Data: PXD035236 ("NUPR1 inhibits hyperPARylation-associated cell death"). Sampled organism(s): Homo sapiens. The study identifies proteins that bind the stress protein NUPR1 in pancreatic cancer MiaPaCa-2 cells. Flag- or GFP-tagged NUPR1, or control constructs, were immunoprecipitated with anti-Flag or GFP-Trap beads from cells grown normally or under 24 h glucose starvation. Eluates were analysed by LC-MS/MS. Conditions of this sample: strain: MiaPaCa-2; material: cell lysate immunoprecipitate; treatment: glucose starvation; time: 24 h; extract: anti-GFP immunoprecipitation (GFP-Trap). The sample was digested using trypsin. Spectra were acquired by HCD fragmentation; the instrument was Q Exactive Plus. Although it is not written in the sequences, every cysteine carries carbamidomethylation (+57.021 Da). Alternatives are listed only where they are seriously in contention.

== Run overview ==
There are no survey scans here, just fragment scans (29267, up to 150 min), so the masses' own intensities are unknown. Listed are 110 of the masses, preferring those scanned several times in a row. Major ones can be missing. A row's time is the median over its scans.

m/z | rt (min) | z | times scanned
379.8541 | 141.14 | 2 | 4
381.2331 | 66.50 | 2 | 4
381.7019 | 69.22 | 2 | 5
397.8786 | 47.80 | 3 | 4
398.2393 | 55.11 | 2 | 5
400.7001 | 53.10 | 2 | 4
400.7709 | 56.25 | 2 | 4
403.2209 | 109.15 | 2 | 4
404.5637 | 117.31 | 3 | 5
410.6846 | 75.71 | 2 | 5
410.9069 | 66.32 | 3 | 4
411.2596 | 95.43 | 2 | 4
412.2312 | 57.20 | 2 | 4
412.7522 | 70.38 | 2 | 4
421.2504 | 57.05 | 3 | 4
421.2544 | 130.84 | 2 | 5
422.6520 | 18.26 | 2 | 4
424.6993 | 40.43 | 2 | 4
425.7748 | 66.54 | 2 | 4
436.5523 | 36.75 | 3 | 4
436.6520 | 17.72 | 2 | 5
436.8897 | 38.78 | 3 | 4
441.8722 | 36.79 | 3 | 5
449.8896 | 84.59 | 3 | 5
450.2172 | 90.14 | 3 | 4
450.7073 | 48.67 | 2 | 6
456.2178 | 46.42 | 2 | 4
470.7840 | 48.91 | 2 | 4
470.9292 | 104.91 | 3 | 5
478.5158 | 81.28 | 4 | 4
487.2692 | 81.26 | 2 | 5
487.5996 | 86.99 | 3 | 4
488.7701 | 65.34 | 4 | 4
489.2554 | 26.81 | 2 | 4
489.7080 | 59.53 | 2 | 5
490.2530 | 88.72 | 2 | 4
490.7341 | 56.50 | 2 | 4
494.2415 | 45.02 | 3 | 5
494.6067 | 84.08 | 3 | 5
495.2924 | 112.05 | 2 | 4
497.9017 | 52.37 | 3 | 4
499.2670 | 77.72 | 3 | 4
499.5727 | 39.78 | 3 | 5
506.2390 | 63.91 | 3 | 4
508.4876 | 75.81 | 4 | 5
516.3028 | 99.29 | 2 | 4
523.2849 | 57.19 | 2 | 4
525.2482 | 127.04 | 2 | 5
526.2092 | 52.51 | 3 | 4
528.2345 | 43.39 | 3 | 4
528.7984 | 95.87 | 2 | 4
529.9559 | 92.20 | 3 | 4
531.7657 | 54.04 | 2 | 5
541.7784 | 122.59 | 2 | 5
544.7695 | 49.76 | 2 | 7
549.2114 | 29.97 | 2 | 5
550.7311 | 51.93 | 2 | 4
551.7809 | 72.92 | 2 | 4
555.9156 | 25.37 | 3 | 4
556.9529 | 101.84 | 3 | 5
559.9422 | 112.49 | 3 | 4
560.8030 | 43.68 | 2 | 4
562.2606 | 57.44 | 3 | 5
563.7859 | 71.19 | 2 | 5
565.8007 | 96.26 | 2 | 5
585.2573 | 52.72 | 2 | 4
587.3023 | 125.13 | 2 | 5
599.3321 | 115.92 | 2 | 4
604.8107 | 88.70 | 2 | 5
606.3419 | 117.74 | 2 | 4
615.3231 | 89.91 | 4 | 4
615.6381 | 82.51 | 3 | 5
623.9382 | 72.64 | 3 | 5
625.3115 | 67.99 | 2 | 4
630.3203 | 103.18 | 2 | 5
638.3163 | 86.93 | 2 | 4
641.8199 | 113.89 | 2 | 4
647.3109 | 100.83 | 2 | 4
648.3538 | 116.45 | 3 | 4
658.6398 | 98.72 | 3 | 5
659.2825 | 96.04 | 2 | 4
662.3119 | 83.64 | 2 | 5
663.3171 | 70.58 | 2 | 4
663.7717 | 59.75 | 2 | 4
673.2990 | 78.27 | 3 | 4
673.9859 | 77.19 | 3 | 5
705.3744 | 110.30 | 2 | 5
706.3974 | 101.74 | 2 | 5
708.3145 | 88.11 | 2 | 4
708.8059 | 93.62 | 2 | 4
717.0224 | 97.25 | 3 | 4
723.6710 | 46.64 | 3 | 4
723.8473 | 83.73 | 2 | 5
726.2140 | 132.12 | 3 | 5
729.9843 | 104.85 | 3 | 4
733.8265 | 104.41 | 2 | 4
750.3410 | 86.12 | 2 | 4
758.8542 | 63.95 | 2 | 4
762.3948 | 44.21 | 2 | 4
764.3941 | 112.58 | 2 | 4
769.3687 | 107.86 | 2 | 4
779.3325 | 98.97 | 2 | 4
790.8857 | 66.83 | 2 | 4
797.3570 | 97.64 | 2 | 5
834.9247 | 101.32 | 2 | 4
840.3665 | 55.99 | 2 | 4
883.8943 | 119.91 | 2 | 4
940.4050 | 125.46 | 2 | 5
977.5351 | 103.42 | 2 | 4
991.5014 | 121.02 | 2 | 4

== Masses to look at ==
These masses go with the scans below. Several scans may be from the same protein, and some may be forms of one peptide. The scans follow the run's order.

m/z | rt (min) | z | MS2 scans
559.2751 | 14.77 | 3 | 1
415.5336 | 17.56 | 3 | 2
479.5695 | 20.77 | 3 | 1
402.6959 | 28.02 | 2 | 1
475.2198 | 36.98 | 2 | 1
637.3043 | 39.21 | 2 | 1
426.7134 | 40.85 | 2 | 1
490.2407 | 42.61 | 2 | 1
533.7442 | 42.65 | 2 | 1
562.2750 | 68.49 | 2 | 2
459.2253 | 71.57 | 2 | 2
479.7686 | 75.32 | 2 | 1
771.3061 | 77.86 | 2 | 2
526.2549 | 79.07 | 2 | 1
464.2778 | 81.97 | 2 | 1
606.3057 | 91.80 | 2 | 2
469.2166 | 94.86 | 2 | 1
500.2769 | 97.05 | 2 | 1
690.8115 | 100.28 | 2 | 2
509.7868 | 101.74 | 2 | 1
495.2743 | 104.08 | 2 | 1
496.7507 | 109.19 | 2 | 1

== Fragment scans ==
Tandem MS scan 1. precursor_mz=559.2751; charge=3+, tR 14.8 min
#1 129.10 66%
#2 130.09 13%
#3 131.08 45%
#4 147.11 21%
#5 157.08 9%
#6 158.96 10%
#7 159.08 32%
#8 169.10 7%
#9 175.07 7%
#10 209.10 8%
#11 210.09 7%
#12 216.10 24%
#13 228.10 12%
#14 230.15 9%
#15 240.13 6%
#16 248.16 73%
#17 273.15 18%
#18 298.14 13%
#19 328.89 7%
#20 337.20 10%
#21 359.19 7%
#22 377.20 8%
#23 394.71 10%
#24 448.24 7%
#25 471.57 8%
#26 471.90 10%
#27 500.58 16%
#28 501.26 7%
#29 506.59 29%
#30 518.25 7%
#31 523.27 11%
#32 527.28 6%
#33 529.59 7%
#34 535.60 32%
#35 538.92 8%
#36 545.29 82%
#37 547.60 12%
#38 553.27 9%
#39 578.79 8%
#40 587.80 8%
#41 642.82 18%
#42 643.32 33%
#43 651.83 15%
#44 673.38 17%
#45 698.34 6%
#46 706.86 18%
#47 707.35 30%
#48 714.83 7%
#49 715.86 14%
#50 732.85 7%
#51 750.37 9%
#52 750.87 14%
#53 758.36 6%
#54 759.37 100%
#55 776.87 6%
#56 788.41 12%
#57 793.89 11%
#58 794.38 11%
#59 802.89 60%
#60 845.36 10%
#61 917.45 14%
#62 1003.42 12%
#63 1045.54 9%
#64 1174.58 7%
Matched peaks:
mz,ion
129.10,y1-H2O
130.09,y1-NH3
131.08,a2
147.11,y1
159.08,b2
169.10,int PA
175.07,int SS
216.10,int SQ
228.10,b3-H2O
230.15,y2-H2O
248.16,y2
273.15,y5^2
298.14,int PAE
337.20,y6^2
359.19,y3-H2O
377.20,y3
394.71,y7^2
448.24,y4
506.59,y13^3
523.27,y9^2
527.28,y5-H2O
535.60,y14^3
545.29,y5
553.27,prec-H2O^3
578.79,y10-H2O^2
587.80,y10^2
642.82,y11-H2O^2
643.32,y11-NH3^2
651.83,y11^2
673.38,y6
706.86,y12-H2O^2
707.35,y12-NH3^2
714.83,b13^2
715.86,y12^2
750.37,y13-H2O^2
750.87,y13-NH3^2
759.37,b7
788.41,y7
793.89,y14-H2O^2
794.38,y14-NH3^2
802.89,y14^2
917.45,y8
1003.42,b9
1045.54,y9
1174.58,y10
Top candidate: ASSQQEKEDKPAETK
Estimated probability: 0.99
Other possibilities: -
Protein: LIM domain and actin-binding protein 1 (LIMA1, Q9UHB6)

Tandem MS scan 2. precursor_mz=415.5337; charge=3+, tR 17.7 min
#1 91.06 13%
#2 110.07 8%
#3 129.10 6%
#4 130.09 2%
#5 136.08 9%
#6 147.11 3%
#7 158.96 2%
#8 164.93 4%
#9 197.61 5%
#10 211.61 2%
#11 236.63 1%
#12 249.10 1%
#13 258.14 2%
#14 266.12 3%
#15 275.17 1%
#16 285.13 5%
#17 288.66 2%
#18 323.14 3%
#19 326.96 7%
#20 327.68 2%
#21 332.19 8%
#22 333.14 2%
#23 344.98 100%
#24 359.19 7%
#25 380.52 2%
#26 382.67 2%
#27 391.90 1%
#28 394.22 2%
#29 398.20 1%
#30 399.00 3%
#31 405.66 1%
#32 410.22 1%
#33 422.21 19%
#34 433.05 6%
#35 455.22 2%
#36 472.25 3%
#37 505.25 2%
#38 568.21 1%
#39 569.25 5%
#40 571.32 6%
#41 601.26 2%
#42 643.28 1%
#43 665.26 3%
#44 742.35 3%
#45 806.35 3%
Matched peaks: -
Top candidate: not identified

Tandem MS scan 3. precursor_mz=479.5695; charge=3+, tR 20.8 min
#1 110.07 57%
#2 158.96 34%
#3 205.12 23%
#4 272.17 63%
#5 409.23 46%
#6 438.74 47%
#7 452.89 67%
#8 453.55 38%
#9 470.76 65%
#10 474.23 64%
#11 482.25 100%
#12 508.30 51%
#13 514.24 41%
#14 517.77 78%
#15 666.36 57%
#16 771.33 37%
Matched peaks:
mz,ion
110.07,Imm-H
205.12,y3^2
272.17,y2
409.23,y3
508.30,y4
514.24,b4
666.36,y6
771.33,b6
Top candidate: NRNEQESAVHPR
Estimated probability: 0.90
Other possibilities: -
Protein: Drebrin-like protein (DBNL, Q9UJU6)

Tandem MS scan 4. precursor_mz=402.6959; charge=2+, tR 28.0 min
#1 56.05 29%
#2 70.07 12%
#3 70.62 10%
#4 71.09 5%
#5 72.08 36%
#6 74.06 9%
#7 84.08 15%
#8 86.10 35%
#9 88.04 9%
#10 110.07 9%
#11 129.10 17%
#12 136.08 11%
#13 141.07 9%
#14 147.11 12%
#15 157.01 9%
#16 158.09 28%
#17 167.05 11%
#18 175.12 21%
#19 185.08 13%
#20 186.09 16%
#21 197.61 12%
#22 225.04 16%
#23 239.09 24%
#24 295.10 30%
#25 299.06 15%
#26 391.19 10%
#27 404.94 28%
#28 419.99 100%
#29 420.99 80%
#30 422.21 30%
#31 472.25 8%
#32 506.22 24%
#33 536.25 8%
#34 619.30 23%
Matched peaks:
mz,ion
74.06,Imm-T
86.10,Imm-L/I
88.04,Imm-D
158.09,a2
175.12,y1
186.09,b2
391.19,y3
506.22,y4
619.30,y5
Top candidate: NAIDTDR
Estimated probability: 0.95
Other possibilities: -
Protein: Ubiquitin carboxyl-terminal hydrolase 24 (USP24, Q9UPU5)

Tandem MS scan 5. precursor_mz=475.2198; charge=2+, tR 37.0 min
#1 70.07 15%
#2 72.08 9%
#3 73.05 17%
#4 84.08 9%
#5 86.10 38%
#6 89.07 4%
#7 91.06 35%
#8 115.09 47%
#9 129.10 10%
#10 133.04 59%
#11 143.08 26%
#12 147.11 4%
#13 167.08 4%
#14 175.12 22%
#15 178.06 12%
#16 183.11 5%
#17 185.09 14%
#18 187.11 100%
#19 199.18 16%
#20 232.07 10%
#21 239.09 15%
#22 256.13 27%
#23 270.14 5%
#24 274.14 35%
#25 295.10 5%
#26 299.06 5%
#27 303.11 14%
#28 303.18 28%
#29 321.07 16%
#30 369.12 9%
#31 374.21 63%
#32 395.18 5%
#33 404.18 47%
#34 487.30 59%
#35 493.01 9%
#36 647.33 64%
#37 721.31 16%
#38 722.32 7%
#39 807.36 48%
Matched peaks:
mz,ion
86.10,Imm-L/I
115.09,a2
133.04,Imm-C(cam)
143.08,b2
175.12,y1
232.07,int AC
303.11,b3
303.18,y3
321.07,int CC
374.21,y4
404.18,y7^2
487.30,y5
647.33,y6
807.36,y7
Top candidate: AACCLAGAR
Estimated probability: 0.99
Other possibilities: -
Protein: 6-phosphogluconolactonase (PGLS, O95336)

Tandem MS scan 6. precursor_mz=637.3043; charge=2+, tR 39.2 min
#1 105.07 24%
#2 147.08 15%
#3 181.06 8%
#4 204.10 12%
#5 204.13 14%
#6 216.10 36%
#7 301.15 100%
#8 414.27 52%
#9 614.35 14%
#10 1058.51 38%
Matched peaks:
mz,ion
204.13,y2
216.10,b2
414.27,y4
614.35,y6
1058.51,y11
Top candidate: SQGSGNEAEPLGK
Estimated probability: 0.90
Other possibilities: -
Protein: SPATS2-like protein (SPATS2L, Q9NUQ6)

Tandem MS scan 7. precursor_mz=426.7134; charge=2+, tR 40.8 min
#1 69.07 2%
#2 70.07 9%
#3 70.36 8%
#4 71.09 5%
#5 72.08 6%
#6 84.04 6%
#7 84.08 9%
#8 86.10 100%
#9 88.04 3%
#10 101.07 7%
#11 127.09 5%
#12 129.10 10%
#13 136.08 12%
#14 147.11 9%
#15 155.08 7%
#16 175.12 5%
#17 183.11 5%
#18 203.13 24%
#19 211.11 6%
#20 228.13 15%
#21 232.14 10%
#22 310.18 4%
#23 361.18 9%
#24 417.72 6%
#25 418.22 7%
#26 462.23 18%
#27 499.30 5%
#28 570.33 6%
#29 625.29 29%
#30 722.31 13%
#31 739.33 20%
Matched peaks:
mz,ion
84.04,Imm-E-H2O
86.10,Imm-L/I
136.08,Imm-Y
175.12,y1
211.11,b2-NH3
228.13,b2
232.14,y2
361.18,y3
462.23,y4
625.29,y5
722.31,y6-NH3
739.33,y6
Top candidate: INYTEGR
Estimated probability: 0.99
Other possibilities: -
Protein: Glucose-6-phosphate isomerase (GPI, P06744)

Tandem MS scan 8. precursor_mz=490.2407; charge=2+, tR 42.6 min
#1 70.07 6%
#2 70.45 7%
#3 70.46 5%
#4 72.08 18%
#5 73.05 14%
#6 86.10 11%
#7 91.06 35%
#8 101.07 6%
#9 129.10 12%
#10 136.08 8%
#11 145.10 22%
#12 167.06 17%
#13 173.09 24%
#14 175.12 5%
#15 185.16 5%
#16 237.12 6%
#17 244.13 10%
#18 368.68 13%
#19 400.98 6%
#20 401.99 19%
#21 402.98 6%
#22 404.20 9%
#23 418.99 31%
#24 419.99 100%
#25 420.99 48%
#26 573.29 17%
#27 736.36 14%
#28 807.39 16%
Matched peaks:
mz,ion
136.08,Imm-Y
145.10,a2
173.09,b2
175.12,y1
244.13,b3
368.68,y6^2
404.20,y7^2
573.29,y5
736.36,y6
807.39,y7
Top candidate: TAAYGHFGR
Estimated probability: 0.99
Other possibilities: -
Protein: S-adenosylmethionine synthase isoform type-2 (MAT2A, P31153)

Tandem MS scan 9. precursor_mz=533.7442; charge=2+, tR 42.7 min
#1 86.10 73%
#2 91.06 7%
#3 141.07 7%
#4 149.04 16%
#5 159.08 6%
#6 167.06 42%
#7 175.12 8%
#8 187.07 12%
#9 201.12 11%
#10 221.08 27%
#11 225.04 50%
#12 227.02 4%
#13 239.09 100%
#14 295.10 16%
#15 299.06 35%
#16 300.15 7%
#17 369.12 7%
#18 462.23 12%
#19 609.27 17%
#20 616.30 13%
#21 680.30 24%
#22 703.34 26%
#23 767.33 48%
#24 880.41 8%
Matched peaks:
mz,ion
86.10,Imm-L/I
159.08,a2
175.12,y1
187.07,b2
300.15,b3
462.23,y4
609.27,y5
616.30,y6-CH4SO
680.30,y6
703.34,y7-CH4SO
767.33,y7
880.41,y8
Top candidate: ADLSAM(ox)SAER
Estimated probability: 0.99
Other possibilities: -
Protein: Serpin B9 (SERPINB9, P50453)

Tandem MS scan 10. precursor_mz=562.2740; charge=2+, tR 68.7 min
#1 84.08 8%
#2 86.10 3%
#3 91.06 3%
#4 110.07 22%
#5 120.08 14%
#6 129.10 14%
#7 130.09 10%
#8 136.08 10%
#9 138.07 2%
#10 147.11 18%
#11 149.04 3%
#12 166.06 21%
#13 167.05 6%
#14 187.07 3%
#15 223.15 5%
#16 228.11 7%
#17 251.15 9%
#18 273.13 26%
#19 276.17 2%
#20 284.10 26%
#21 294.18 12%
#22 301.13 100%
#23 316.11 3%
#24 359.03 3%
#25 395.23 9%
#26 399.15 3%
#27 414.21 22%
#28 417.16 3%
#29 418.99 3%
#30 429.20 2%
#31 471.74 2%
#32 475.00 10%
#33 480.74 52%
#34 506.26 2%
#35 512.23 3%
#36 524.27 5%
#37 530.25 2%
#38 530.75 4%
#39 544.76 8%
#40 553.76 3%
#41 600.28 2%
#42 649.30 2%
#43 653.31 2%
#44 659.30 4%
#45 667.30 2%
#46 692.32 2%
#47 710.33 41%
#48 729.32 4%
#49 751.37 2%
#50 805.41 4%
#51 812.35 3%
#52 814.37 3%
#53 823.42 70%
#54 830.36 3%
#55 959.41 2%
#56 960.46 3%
Matched peaks:
mz,ion
84.08,Imm-K-NH3
86.10,Imm-L/I
110.07,Imm-H
120.08,Imm-F
129.10,y1-H2O
130.09,y1-NH3
136.08,Imm-Y
147.11,y1
187.07,int GE
223.15,int HL-CO
251.15,int HL
273.13,a2
276.17,y2-H2O
294.18,y2
301.13,b2
316.11,int GEE
395.23,y3
414.21,b3
417.16,int GEET
429.20,int LGEE
471.74,y8-H2O^2
480.74,y8^2
506.26,y4-H2O
524.27,y4
553.76,prec-NH3^2
600.28,b5
653.31,y5
692.32,y6-H2O
710.33,y6
729.32,b6
805.41,y7-H2O
812.35,b7-H2O
823.42,y7
Top candidate: YHLGEETFK
Estimated probability: 0.99
Other possibilities: -
Protein: Amyloid protein-binding protein 2 (APPBP2, Q92624)

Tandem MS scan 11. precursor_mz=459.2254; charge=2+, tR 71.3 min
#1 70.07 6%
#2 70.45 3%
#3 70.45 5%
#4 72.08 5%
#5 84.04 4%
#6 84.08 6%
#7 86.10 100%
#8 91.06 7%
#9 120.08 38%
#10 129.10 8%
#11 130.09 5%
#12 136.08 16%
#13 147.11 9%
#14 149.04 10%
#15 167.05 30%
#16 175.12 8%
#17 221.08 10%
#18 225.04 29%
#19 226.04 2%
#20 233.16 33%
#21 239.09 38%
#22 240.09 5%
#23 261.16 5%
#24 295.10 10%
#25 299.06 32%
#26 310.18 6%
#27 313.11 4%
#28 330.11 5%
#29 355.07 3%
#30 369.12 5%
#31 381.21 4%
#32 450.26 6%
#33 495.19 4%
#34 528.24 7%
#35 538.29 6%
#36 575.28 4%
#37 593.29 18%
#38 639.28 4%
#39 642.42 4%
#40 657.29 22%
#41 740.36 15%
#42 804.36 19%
Matched peaks:
mz,ion
84.04,Imm-E-H2O
84.08,Imm-K-NH3
86.10,Imm-L/I
120.08,Imm-F
129.10,y1-H2O
130.09,y1-NH3
136.08,Imm-Y
147.11,y1
233.16,a2
261.16,b2
310.18,y2
381.21,y3
495.19,int FEM(ox)A
528.24,y4
593.29,y5-CH4SO
639.28,y5-H2O
657.29,y5
740.36,y6-CH4SO
804.36,y6
Top candidate: LFEM(ox)AYK
Estimated probability: 0.99
Other possibilities: -
Protein: Stress-70 protein, mitochondrial (HSPA9, P38646)

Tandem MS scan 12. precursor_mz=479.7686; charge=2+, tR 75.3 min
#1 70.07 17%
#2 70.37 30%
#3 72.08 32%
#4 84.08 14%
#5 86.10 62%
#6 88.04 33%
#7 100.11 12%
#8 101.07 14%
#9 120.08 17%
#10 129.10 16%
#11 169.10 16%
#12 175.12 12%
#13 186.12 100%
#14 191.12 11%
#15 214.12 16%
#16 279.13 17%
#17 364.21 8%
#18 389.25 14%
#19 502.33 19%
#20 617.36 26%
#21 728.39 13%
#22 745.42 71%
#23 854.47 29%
Matched peaks:
mz,ion
72.08,Imm-V
86.10,Imm-L/I
88.04,Imm-D
101.07,Imm-Q
175.12,y1
186.12,a2
214.12,b2
364.21,y6-H2O^2
389.25,y3
502.33,y4
617.36,y5
728.39,y6-NH3
745.42,y6
Top candidate: NVQDIITR
Estimated probability: 0.99
Other possibilities: -
Protein: Calmodulin-lysine N-methyltransferase (CAMKMT, Q7Z624)

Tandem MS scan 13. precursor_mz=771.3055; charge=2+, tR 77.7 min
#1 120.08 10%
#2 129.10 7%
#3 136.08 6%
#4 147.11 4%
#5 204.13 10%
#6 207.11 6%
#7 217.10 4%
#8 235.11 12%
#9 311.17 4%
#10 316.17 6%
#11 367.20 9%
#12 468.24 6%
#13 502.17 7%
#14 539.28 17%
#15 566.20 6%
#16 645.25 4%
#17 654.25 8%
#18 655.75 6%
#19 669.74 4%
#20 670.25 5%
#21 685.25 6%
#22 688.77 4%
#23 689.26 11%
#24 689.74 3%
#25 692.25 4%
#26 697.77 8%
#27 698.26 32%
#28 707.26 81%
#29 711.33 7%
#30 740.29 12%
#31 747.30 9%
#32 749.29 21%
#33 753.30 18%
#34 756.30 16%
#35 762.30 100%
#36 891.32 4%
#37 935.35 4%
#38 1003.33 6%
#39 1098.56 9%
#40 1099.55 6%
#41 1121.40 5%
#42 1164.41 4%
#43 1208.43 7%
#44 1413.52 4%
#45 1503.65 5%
Matched peaks:
mz,ion
120.08,Imm-F
129.10,y1-H2O
136.08,Imm-Y
147.11,y1
204.13,y2
207.11,a2
217.10,b2-H2O
235.11,b2
316.17,b3-H2O
367.20,y3
468.24,y4
539.28,y5
645.25,y13-H2O^2
654.25,y13^2
688.77,y14-H2O^2
689.26,y14-NH3^2
697.77,y14^2
711.33,y7
762.30,prec-H2O^2
935.35,y9
1003.33,b10
1121.40,y11
1208.43,y12
Top candidate: FSVSGEGEGDATYGK with a calcium ion in place of two protons (+37.947 Da) (unlocalised)
Estimated probability: 0.90
Other possibilities: -
Protein: Green fluorescent protein (GFP, P42212, Aequorea victoria)

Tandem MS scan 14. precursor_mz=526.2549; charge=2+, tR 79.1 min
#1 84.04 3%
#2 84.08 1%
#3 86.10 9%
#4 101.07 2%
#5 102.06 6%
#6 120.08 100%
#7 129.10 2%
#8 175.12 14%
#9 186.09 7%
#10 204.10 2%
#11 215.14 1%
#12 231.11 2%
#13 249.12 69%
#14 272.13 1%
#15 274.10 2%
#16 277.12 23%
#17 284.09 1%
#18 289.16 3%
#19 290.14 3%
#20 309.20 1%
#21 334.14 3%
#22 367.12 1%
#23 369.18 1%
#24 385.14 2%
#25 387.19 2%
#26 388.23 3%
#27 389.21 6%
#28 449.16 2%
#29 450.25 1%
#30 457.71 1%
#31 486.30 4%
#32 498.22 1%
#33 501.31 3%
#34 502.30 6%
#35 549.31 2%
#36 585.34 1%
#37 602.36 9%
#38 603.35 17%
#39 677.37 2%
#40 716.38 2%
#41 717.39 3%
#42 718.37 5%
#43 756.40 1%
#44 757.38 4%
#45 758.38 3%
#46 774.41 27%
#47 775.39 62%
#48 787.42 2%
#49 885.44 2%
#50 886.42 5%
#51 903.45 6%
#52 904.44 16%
Matched peaks:
mz,ion
84.04,Imm-E-H2O
86.10,Imm-L/I
102.06,Imm-E
120.08,Imm-F
175.12,y1
249.12,a2
272.13,y2-H2O
277.12,b2
290.14,y2
757.38,y7-H2O
775.39,y7
886.42,y8-H2O
904.44,y8
Top candidate: FEISIDGDR
Estimated probability: 0.85
Other possibilities: other (0.15)
Protein: Titin (TTN, Q8WZ42)
Likely co-fragmented peptide: FEGDTLVNR/2 at m/z 525.76, with y2 289.16, b3 334.14, y3 388.23, b4 449.16, y4 501.31, y5 602.36, y6 717.39, y7 774.41, y8 903.45

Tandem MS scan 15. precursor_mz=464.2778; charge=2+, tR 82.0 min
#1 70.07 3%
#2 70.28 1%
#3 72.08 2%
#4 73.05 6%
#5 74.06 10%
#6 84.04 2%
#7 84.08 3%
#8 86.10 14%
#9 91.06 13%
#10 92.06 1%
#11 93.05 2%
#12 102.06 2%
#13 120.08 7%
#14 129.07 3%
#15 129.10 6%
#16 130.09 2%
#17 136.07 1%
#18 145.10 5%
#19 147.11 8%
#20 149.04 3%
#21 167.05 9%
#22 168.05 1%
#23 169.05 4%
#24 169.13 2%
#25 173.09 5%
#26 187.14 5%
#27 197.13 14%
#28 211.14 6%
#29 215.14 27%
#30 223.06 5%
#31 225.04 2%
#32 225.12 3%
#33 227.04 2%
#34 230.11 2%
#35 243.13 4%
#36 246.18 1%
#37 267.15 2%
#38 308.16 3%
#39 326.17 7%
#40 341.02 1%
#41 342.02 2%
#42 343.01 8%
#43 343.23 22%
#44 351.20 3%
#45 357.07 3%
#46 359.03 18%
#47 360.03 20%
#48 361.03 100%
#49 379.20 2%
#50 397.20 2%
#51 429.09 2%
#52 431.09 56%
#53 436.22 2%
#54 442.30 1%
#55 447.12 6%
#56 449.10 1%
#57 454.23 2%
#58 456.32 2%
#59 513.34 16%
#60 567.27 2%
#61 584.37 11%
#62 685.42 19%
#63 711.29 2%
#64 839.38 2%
Matched peaks:
mz,ion
70.07,Imm-P
72.08,Imm-V
74.06,Imm-T
84.04,Imm-E-H2O
84.08,Imm-K-NH3
86.10,Imm-L/I
102.06,a1
129.10,y1-H2O
130.09,y1-NH3
147.11,y1
215.14,a2
225.12,b2-H2O
230.11,int TAG
243.13,b2
246.18,y2
326.17,b3-H2O
343.23,y3
397.20,b4-H2O
454.23,b5-H2O
456.32,y4
513.34,y5
584.37,y6
685.42,y7
Top candidate: EITAGLPVK
Estimated probability: 0.99
Other possibilities: -
Protein: Amyloid protein-binding protein 2 (APPBP2, Q92624)

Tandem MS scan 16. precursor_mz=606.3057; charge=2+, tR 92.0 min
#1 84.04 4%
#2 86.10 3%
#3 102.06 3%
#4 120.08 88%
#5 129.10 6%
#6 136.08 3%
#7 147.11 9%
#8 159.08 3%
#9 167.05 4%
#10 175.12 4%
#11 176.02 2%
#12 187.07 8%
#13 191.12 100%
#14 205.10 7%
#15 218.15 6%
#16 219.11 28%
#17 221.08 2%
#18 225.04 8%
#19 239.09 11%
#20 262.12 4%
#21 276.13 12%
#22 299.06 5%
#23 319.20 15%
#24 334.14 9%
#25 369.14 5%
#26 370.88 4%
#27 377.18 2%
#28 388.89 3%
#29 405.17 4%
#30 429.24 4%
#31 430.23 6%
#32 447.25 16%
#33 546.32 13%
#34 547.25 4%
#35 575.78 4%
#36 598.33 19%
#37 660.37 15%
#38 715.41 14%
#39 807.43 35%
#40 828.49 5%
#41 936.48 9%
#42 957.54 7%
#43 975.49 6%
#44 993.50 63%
Matched peaks:
mz,ion
84.04,Imm-E-H2O
102.06,Imm-E
120.08,Imm-F
129.10,y1-H2O
147.11,y1
159.08,int GE-CO
187.07,int GE
191.12,a2
205.10,int FG
218.15,y2
219.11,b2
262.12,int FN
276.13,b3
319.20,y3
334.14,int FGE
377.18,a4
405.17,b4
429.24,y4-H2O
430.23,y4-NH3
447.25,y4
546.32,y5
660.37,y6
807.43,y7
936.48,y8
975.49,y9-H2O
993.50,y9
Top candidate: AFGEFNVQTAK
Estimated probability: 0.99
Other possibilities: -
Protein: Amyloid protein-binding protein 2 (APPBP2, Q92624)

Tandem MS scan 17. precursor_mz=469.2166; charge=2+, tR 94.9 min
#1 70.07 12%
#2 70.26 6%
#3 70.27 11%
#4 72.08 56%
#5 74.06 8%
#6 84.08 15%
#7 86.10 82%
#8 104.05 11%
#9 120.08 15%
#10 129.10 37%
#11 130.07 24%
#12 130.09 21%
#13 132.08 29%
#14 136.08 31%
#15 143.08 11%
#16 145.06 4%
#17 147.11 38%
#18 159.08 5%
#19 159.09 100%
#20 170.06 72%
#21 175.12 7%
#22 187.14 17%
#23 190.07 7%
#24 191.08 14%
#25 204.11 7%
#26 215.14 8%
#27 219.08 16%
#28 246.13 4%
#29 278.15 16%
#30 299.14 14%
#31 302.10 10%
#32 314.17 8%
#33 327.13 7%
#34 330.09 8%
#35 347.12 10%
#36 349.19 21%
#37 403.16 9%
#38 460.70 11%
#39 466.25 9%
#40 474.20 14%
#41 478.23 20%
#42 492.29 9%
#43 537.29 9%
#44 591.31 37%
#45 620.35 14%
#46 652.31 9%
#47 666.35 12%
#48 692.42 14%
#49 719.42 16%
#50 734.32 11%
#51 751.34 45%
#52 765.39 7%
Matched peaks:
mz,ion
84.08,Imm-K-NH3
86.10,Imm-L/I
104.05,Imm-M
129.10,y1-H2O
130.09,y1-NH3
147.11,y1
159.09,Imm-W
278.15,y2
314.17,int IEA
347.12,b2
349.19,y3
403.16,int CIE
460.70,prec-NH3^2
474.20,int CIEA
478.23,y4
591.31,y5
734.32,y6-NH3
751.34,y6
Top candidate: WCIEAMK
Estimated probability: 0.99
Other possibilities: -
Protein: Amyloid protein-binding protein 2 (APPBP2, Q92624)

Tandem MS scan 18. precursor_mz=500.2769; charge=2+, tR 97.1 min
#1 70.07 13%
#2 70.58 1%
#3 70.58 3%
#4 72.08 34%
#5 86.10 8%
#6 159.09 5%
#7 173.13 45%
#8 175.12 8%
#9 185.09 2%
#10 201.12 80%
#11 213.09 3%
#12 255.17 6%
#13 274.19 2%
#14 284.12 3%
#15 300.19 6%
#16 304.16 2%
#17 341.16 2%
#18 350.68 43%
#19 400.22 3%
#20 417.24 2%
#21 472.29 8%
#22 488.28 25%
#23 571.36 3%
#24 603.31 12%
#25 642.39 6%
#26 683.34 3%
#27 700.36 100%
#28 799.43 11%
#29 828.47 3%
Matched peaks:
mz,ion
70.07,Imm-P
72.08,Imm-V
86.10,Imm-L/I
173.13,a2
175.12,y1
185.09,int PD-CO
201.12,b2
213.09,int PD
284.12,int PDA
300.19,b3
304.16,y2
350.68,y6^2
400.22,y7^2
417.24,y3
488.28,y4
603.31,y5
683.34,y6-NH3
700.36,y6
799.43,y7
Top candidate: SLVPDALER
Estimated probability: 0.99
Other possibilities: -
Protein: Serine racemase (SRR, Q9GZT4)

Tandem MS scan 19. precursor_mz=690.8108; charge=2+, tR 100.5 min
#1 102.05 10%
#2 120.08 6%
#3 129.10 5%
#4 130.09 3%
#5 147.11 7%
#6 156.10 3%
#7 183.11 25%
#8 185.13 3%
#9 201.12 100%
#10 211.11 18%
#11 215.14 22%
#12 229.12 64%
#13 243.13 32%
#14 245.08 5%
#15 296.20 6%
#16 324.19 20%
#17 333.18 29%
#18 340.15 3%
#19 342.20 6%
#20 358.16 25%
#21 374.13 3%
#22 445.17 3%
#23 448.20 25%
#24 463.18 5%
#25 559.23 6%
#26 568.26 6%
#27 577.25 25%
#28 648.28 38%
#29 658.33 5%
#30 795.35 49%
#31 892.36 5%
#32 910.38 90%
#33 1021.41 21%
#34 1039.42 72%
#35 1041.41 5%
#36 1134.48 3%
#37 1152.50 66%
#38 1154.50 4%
Matched peaks:
mz,ion
102.05,a1
120.08,Imm-F
129.10,y1-H2O
130.09,y1-NH3
147.11,y1
201.12,a2
211.11,b2-H2O
215.14,int LE-CO
229.12,b2
243.13,int LE
245.08,int ED
324.19,b3-H2O
333.18,y3
340.15,int LED-H2O
342.20,b3
358.16,int LED
448.20,y4
463.18,int EDFA
559.23,y5-H2O
568.26,b5-H2O
577.25,y5
648.28,y6
795.35,y7
892.36,y8-H2O
910.38,y8
1021.41,y9-H2O
1039.42,y9
1152.50,y10
Top candidate: EVLEDFAEDGEK
Estimated probability: 0.99
Other possibilities: -
Protein: Dynamin-like GTPase OPA1, mitochondrial (OPA1, O60313)

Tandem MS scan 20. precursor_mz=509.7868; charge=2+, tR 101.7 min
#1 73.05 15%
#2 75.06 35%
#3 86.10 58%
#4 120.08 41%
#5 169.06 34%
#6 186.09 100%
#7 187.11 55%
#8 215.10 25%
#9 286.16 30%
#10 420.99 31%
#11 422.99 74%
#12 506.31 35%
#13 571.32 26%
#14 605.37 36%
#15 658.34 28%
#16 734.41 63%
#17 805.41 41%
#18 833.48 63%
Matched peaks:
mz,ion
86.10,Imm-L/I
120.08,Imm-F
169.06,b2-NH3
186.09,b2
506.31,y4
605.37,y5
734.41,y6
833.48,y7
Top candidate: GQVEVFALR
Estimated probability: 0.99
Other possibilities: -
Protein: Glutamate-rich WD repeat-containing protein 1 (GRWD1, Q9BQ67)

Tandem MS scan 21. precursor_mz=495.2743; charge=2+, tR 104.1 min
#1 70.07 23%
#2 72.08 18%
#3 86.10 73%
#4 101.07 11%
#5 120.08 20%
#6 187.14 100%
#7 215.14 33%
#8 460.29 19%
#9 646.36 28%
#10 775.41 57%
Matched peaks:
mz,ion
86.10,Imm-L/I
187.14,a2
215.14,b2
460.29,y4
646.36,y5
775.41,y6
Top candidate: TLEWATIR
Estimated probability: 0.90
Other possibilities: -
Protein: Glycerol-3-phosphate acyltransferase 3 (GPAT3, Q53EU6)

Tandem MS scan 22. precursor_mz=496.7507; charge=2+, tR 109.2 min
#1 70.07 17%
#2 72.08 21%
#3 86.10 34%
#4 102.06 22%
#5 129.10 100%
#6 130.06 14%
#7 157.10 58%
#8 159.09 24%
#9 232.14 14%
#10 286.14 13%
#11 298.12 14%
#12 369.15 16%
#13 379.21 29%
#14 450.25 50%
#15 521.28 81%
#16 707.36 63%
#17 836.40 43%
Matched peaks:
mz,ion
72.08,Imm-V
102.06,Imm-E
129.10,a2
157.10,b2
159.09,Imm-W
232.14,y2
286.14,b3
379.21,y3
450.25,y4
521.28,y5
707.36,y6
836.40,y7
Top candidate: GVEWAAFGR
Estimated probability: 0.99
Other possibilities: -
Protein: Elongator complex protein 2 (ELP2, Q6IA86)

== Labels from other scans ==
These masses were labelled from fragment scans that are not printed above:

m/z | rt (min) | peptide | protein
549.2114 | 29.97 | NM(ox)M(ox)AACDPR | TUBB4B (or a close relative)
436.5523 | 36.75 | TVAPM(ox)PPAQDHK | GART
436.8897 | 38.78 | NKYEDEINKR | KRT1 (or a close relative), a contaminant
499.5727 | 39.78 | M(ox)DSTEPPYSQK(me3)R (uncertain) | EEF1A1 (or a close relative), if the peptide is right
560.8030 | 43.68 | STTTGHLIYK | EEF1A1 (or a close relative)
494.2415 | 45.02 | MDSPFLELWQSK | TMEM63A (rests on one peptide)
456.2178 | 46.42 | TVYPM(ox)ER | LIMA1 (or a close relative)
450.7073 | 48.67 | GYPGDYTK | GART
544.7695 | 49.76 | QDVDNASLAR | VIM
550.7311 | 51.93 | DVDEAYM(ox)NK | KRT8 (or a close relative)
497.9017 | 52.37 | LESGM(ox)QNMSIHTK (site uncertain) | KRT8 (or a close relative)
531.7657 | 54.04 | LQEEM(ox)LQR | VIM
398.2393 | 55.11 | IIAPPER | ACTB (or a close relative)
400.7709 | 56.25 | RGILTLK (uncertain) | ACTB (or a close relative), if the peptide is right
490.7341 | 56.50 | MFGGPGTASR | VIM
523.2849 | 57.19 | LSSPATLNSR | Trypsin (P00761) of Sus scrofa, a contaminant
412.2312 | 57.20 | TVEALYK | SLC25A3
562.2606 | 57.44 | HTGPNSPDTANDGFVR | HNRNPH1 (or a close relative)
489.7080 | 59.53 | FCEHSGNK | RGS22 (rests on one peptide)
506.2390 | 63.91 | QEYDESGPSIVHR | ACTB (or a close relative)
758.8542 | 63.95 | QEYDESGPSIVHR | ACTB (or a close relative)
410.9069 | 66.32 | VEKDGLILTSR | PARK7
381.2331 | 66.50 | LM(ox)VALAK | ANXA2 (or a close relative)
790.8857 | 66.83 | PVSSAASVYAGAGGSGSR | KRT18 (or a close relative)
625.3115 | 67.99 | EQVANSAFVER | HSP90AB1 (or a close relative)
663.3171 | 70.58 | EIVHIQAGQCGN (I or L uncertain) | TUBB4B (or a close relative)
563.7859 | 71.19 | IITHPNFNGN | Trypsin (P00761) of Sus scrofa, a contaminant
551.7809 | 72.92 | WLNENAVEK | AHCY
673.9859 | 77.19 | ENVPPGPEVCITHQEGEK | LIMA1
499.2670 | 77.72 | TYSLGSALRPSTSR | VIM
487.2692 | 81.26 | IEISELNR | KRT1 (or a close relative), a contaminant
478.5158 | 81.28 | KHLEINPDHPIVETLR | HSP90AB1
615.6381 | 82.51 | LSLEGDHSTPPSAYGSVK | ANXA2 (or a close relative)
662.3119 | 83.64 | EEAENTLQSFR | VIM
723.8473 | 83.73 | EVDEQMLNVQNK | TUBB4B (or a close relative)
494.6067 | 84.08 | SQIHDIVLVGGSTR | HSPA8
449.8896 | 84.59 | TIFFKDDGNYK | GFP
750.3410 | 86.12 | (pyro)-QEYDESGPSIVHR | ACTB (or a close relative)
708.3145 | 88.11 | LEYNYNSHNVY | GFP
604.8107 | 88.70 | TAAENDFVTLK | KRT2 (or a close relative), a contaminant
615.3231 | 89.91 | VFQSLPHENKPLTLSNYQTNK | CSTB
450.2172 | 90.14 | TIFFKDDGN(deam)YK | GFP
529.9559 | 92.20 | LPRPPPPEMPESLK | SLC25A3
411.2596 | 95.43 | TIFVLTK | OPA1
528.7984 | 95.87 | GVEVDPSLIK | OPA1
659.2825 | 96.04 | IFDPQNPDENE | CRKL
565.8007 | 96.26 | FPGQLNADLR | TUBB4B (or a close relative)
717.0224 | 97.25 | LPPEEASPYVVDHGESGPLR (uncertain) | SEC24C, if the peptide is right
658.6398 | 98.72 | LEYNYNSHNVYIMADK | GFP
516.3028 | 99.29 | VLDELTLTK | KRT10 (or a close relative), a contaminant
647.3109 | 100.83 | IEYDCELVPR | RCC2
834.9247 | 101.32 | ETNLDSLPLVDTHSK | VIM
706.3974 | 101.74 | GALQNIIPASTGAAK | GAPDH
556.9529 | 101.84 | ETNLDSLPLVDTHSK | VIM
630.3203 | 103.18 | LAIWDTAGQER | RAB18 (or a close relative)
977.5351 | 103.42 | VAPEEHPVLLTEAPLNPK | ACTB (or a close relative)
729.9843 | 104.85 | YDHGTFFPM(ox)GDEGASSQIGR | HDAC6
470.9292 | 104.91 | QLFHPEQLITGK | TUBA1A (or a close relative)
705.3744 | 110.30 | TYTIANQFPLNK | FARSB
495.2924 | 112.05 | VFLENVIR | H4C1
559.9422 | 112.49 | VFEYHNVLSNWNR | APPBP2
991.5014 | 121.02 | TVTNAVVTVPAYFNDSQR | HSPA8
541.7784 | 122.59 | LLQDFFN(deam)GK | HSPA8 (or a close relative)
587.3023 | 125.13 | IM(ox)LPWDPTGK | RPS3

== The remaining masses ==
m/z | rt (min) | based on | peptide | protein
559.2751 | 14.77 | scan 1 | ASSQQEKEDKPAETK | LIMA1
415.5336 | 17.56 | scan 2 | not assigned | -
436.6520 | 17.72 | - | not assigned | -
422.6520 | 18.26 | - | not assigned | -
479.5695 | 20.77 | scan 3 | NRNEQESAVHPR | DBNL
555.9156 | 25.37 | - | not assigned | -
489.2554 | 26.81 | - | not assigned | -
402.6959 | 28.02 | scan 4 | NAIDTDR | USP24
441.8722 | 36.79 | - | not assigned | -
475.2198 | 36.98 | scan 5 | AACCLAGAR | PGLS
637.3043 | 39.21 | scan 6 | SQGSGNEAEPLGK | SPATS2L
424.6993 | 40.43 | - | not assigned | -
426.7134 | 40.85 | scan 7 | INYTEGR | GPI
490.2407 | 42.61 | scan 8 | TAAYGHFGR | MAT2A
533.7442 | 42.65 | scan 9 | ADLSAM(ox)SAER | SERPINB9
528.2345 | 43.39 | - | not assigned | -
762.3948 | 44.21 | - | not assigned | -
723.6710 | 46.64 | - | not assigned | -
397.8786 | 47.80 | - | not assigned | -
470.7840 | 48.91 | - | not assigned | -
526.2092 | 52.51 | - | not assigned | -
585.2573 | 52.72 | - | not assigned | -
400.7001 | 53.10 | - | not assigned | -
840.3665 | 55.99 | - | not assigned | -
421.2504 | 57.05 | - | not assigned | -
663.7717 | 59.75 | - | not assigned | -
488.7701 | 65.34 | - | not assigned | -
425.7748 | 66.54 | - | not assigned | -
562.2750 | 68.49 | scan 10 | YHLGEETFK | APPBP2
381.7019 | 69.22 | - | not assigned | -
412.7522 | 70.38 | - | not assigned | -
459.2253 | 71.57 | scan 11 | LFEM(ox)AYK | HSPA9
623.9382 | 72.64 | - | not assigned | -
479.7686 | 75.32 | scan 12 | NVQDIITR | CAMKMT
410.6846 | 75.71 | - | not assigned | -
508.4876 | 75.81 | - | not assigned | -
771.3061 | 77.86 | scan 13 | FSVSGEGEGDATYGK with a calcium ion in place of two protons (+37.947 Da); the site is not settled | GFP
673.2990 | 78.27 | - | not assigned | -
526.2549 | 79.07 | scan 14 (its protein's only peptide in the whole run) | FEISIDGDR | TTN (rests on one peptide)
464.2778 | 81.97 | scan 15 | EITAGLPVK | APPBP2
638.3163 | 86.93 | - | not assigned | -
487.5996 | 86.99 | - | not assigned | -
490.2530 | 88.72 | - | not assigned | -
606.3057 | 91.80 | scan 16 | AFGEFNVQTAK | APPBP2
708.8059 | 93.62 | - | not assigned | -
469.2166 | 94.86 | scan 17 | WCIEAMK | APPBP2
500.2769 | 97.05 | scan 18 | SLVPDALER | SRR
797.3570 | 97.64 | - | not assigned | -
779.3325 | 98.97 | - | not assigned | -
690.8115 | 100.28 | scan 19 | EVLEDFAEDGEK | OPA1
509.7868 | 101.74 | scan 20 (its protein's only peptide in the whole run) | GQVEVFALR | GRWD1 (rests on one peptide)
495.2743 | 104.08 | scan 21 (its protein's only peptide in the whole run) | TLEWATIR | GPAT3 (rests on one peptide)
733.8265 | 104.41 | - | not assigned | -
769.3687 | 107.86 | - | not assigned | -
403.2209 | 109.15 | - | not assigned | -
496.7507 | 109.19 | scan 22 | GVEWAAFGR | ELP2
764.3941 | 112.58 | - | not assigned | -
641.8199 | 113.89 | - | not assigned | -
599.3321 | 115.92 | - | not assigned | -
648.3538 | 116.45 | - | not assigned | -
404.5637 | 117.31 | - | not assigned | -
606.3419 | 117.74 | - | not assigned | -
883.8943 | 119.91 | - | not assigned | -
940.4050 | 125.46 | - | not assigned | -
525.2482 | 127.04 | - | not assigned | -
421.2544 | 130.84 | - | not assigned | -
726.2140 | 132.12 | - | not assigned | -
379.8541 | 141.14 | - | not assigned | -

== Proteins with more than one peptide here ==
- Scans 10, 15, 16 and 17: 4 peptides of Amyloid protein-binding protein 2 (APPBP2, Q92624). These scans cover residues 179-187, 228-243 and 420-430 of its 585 residues.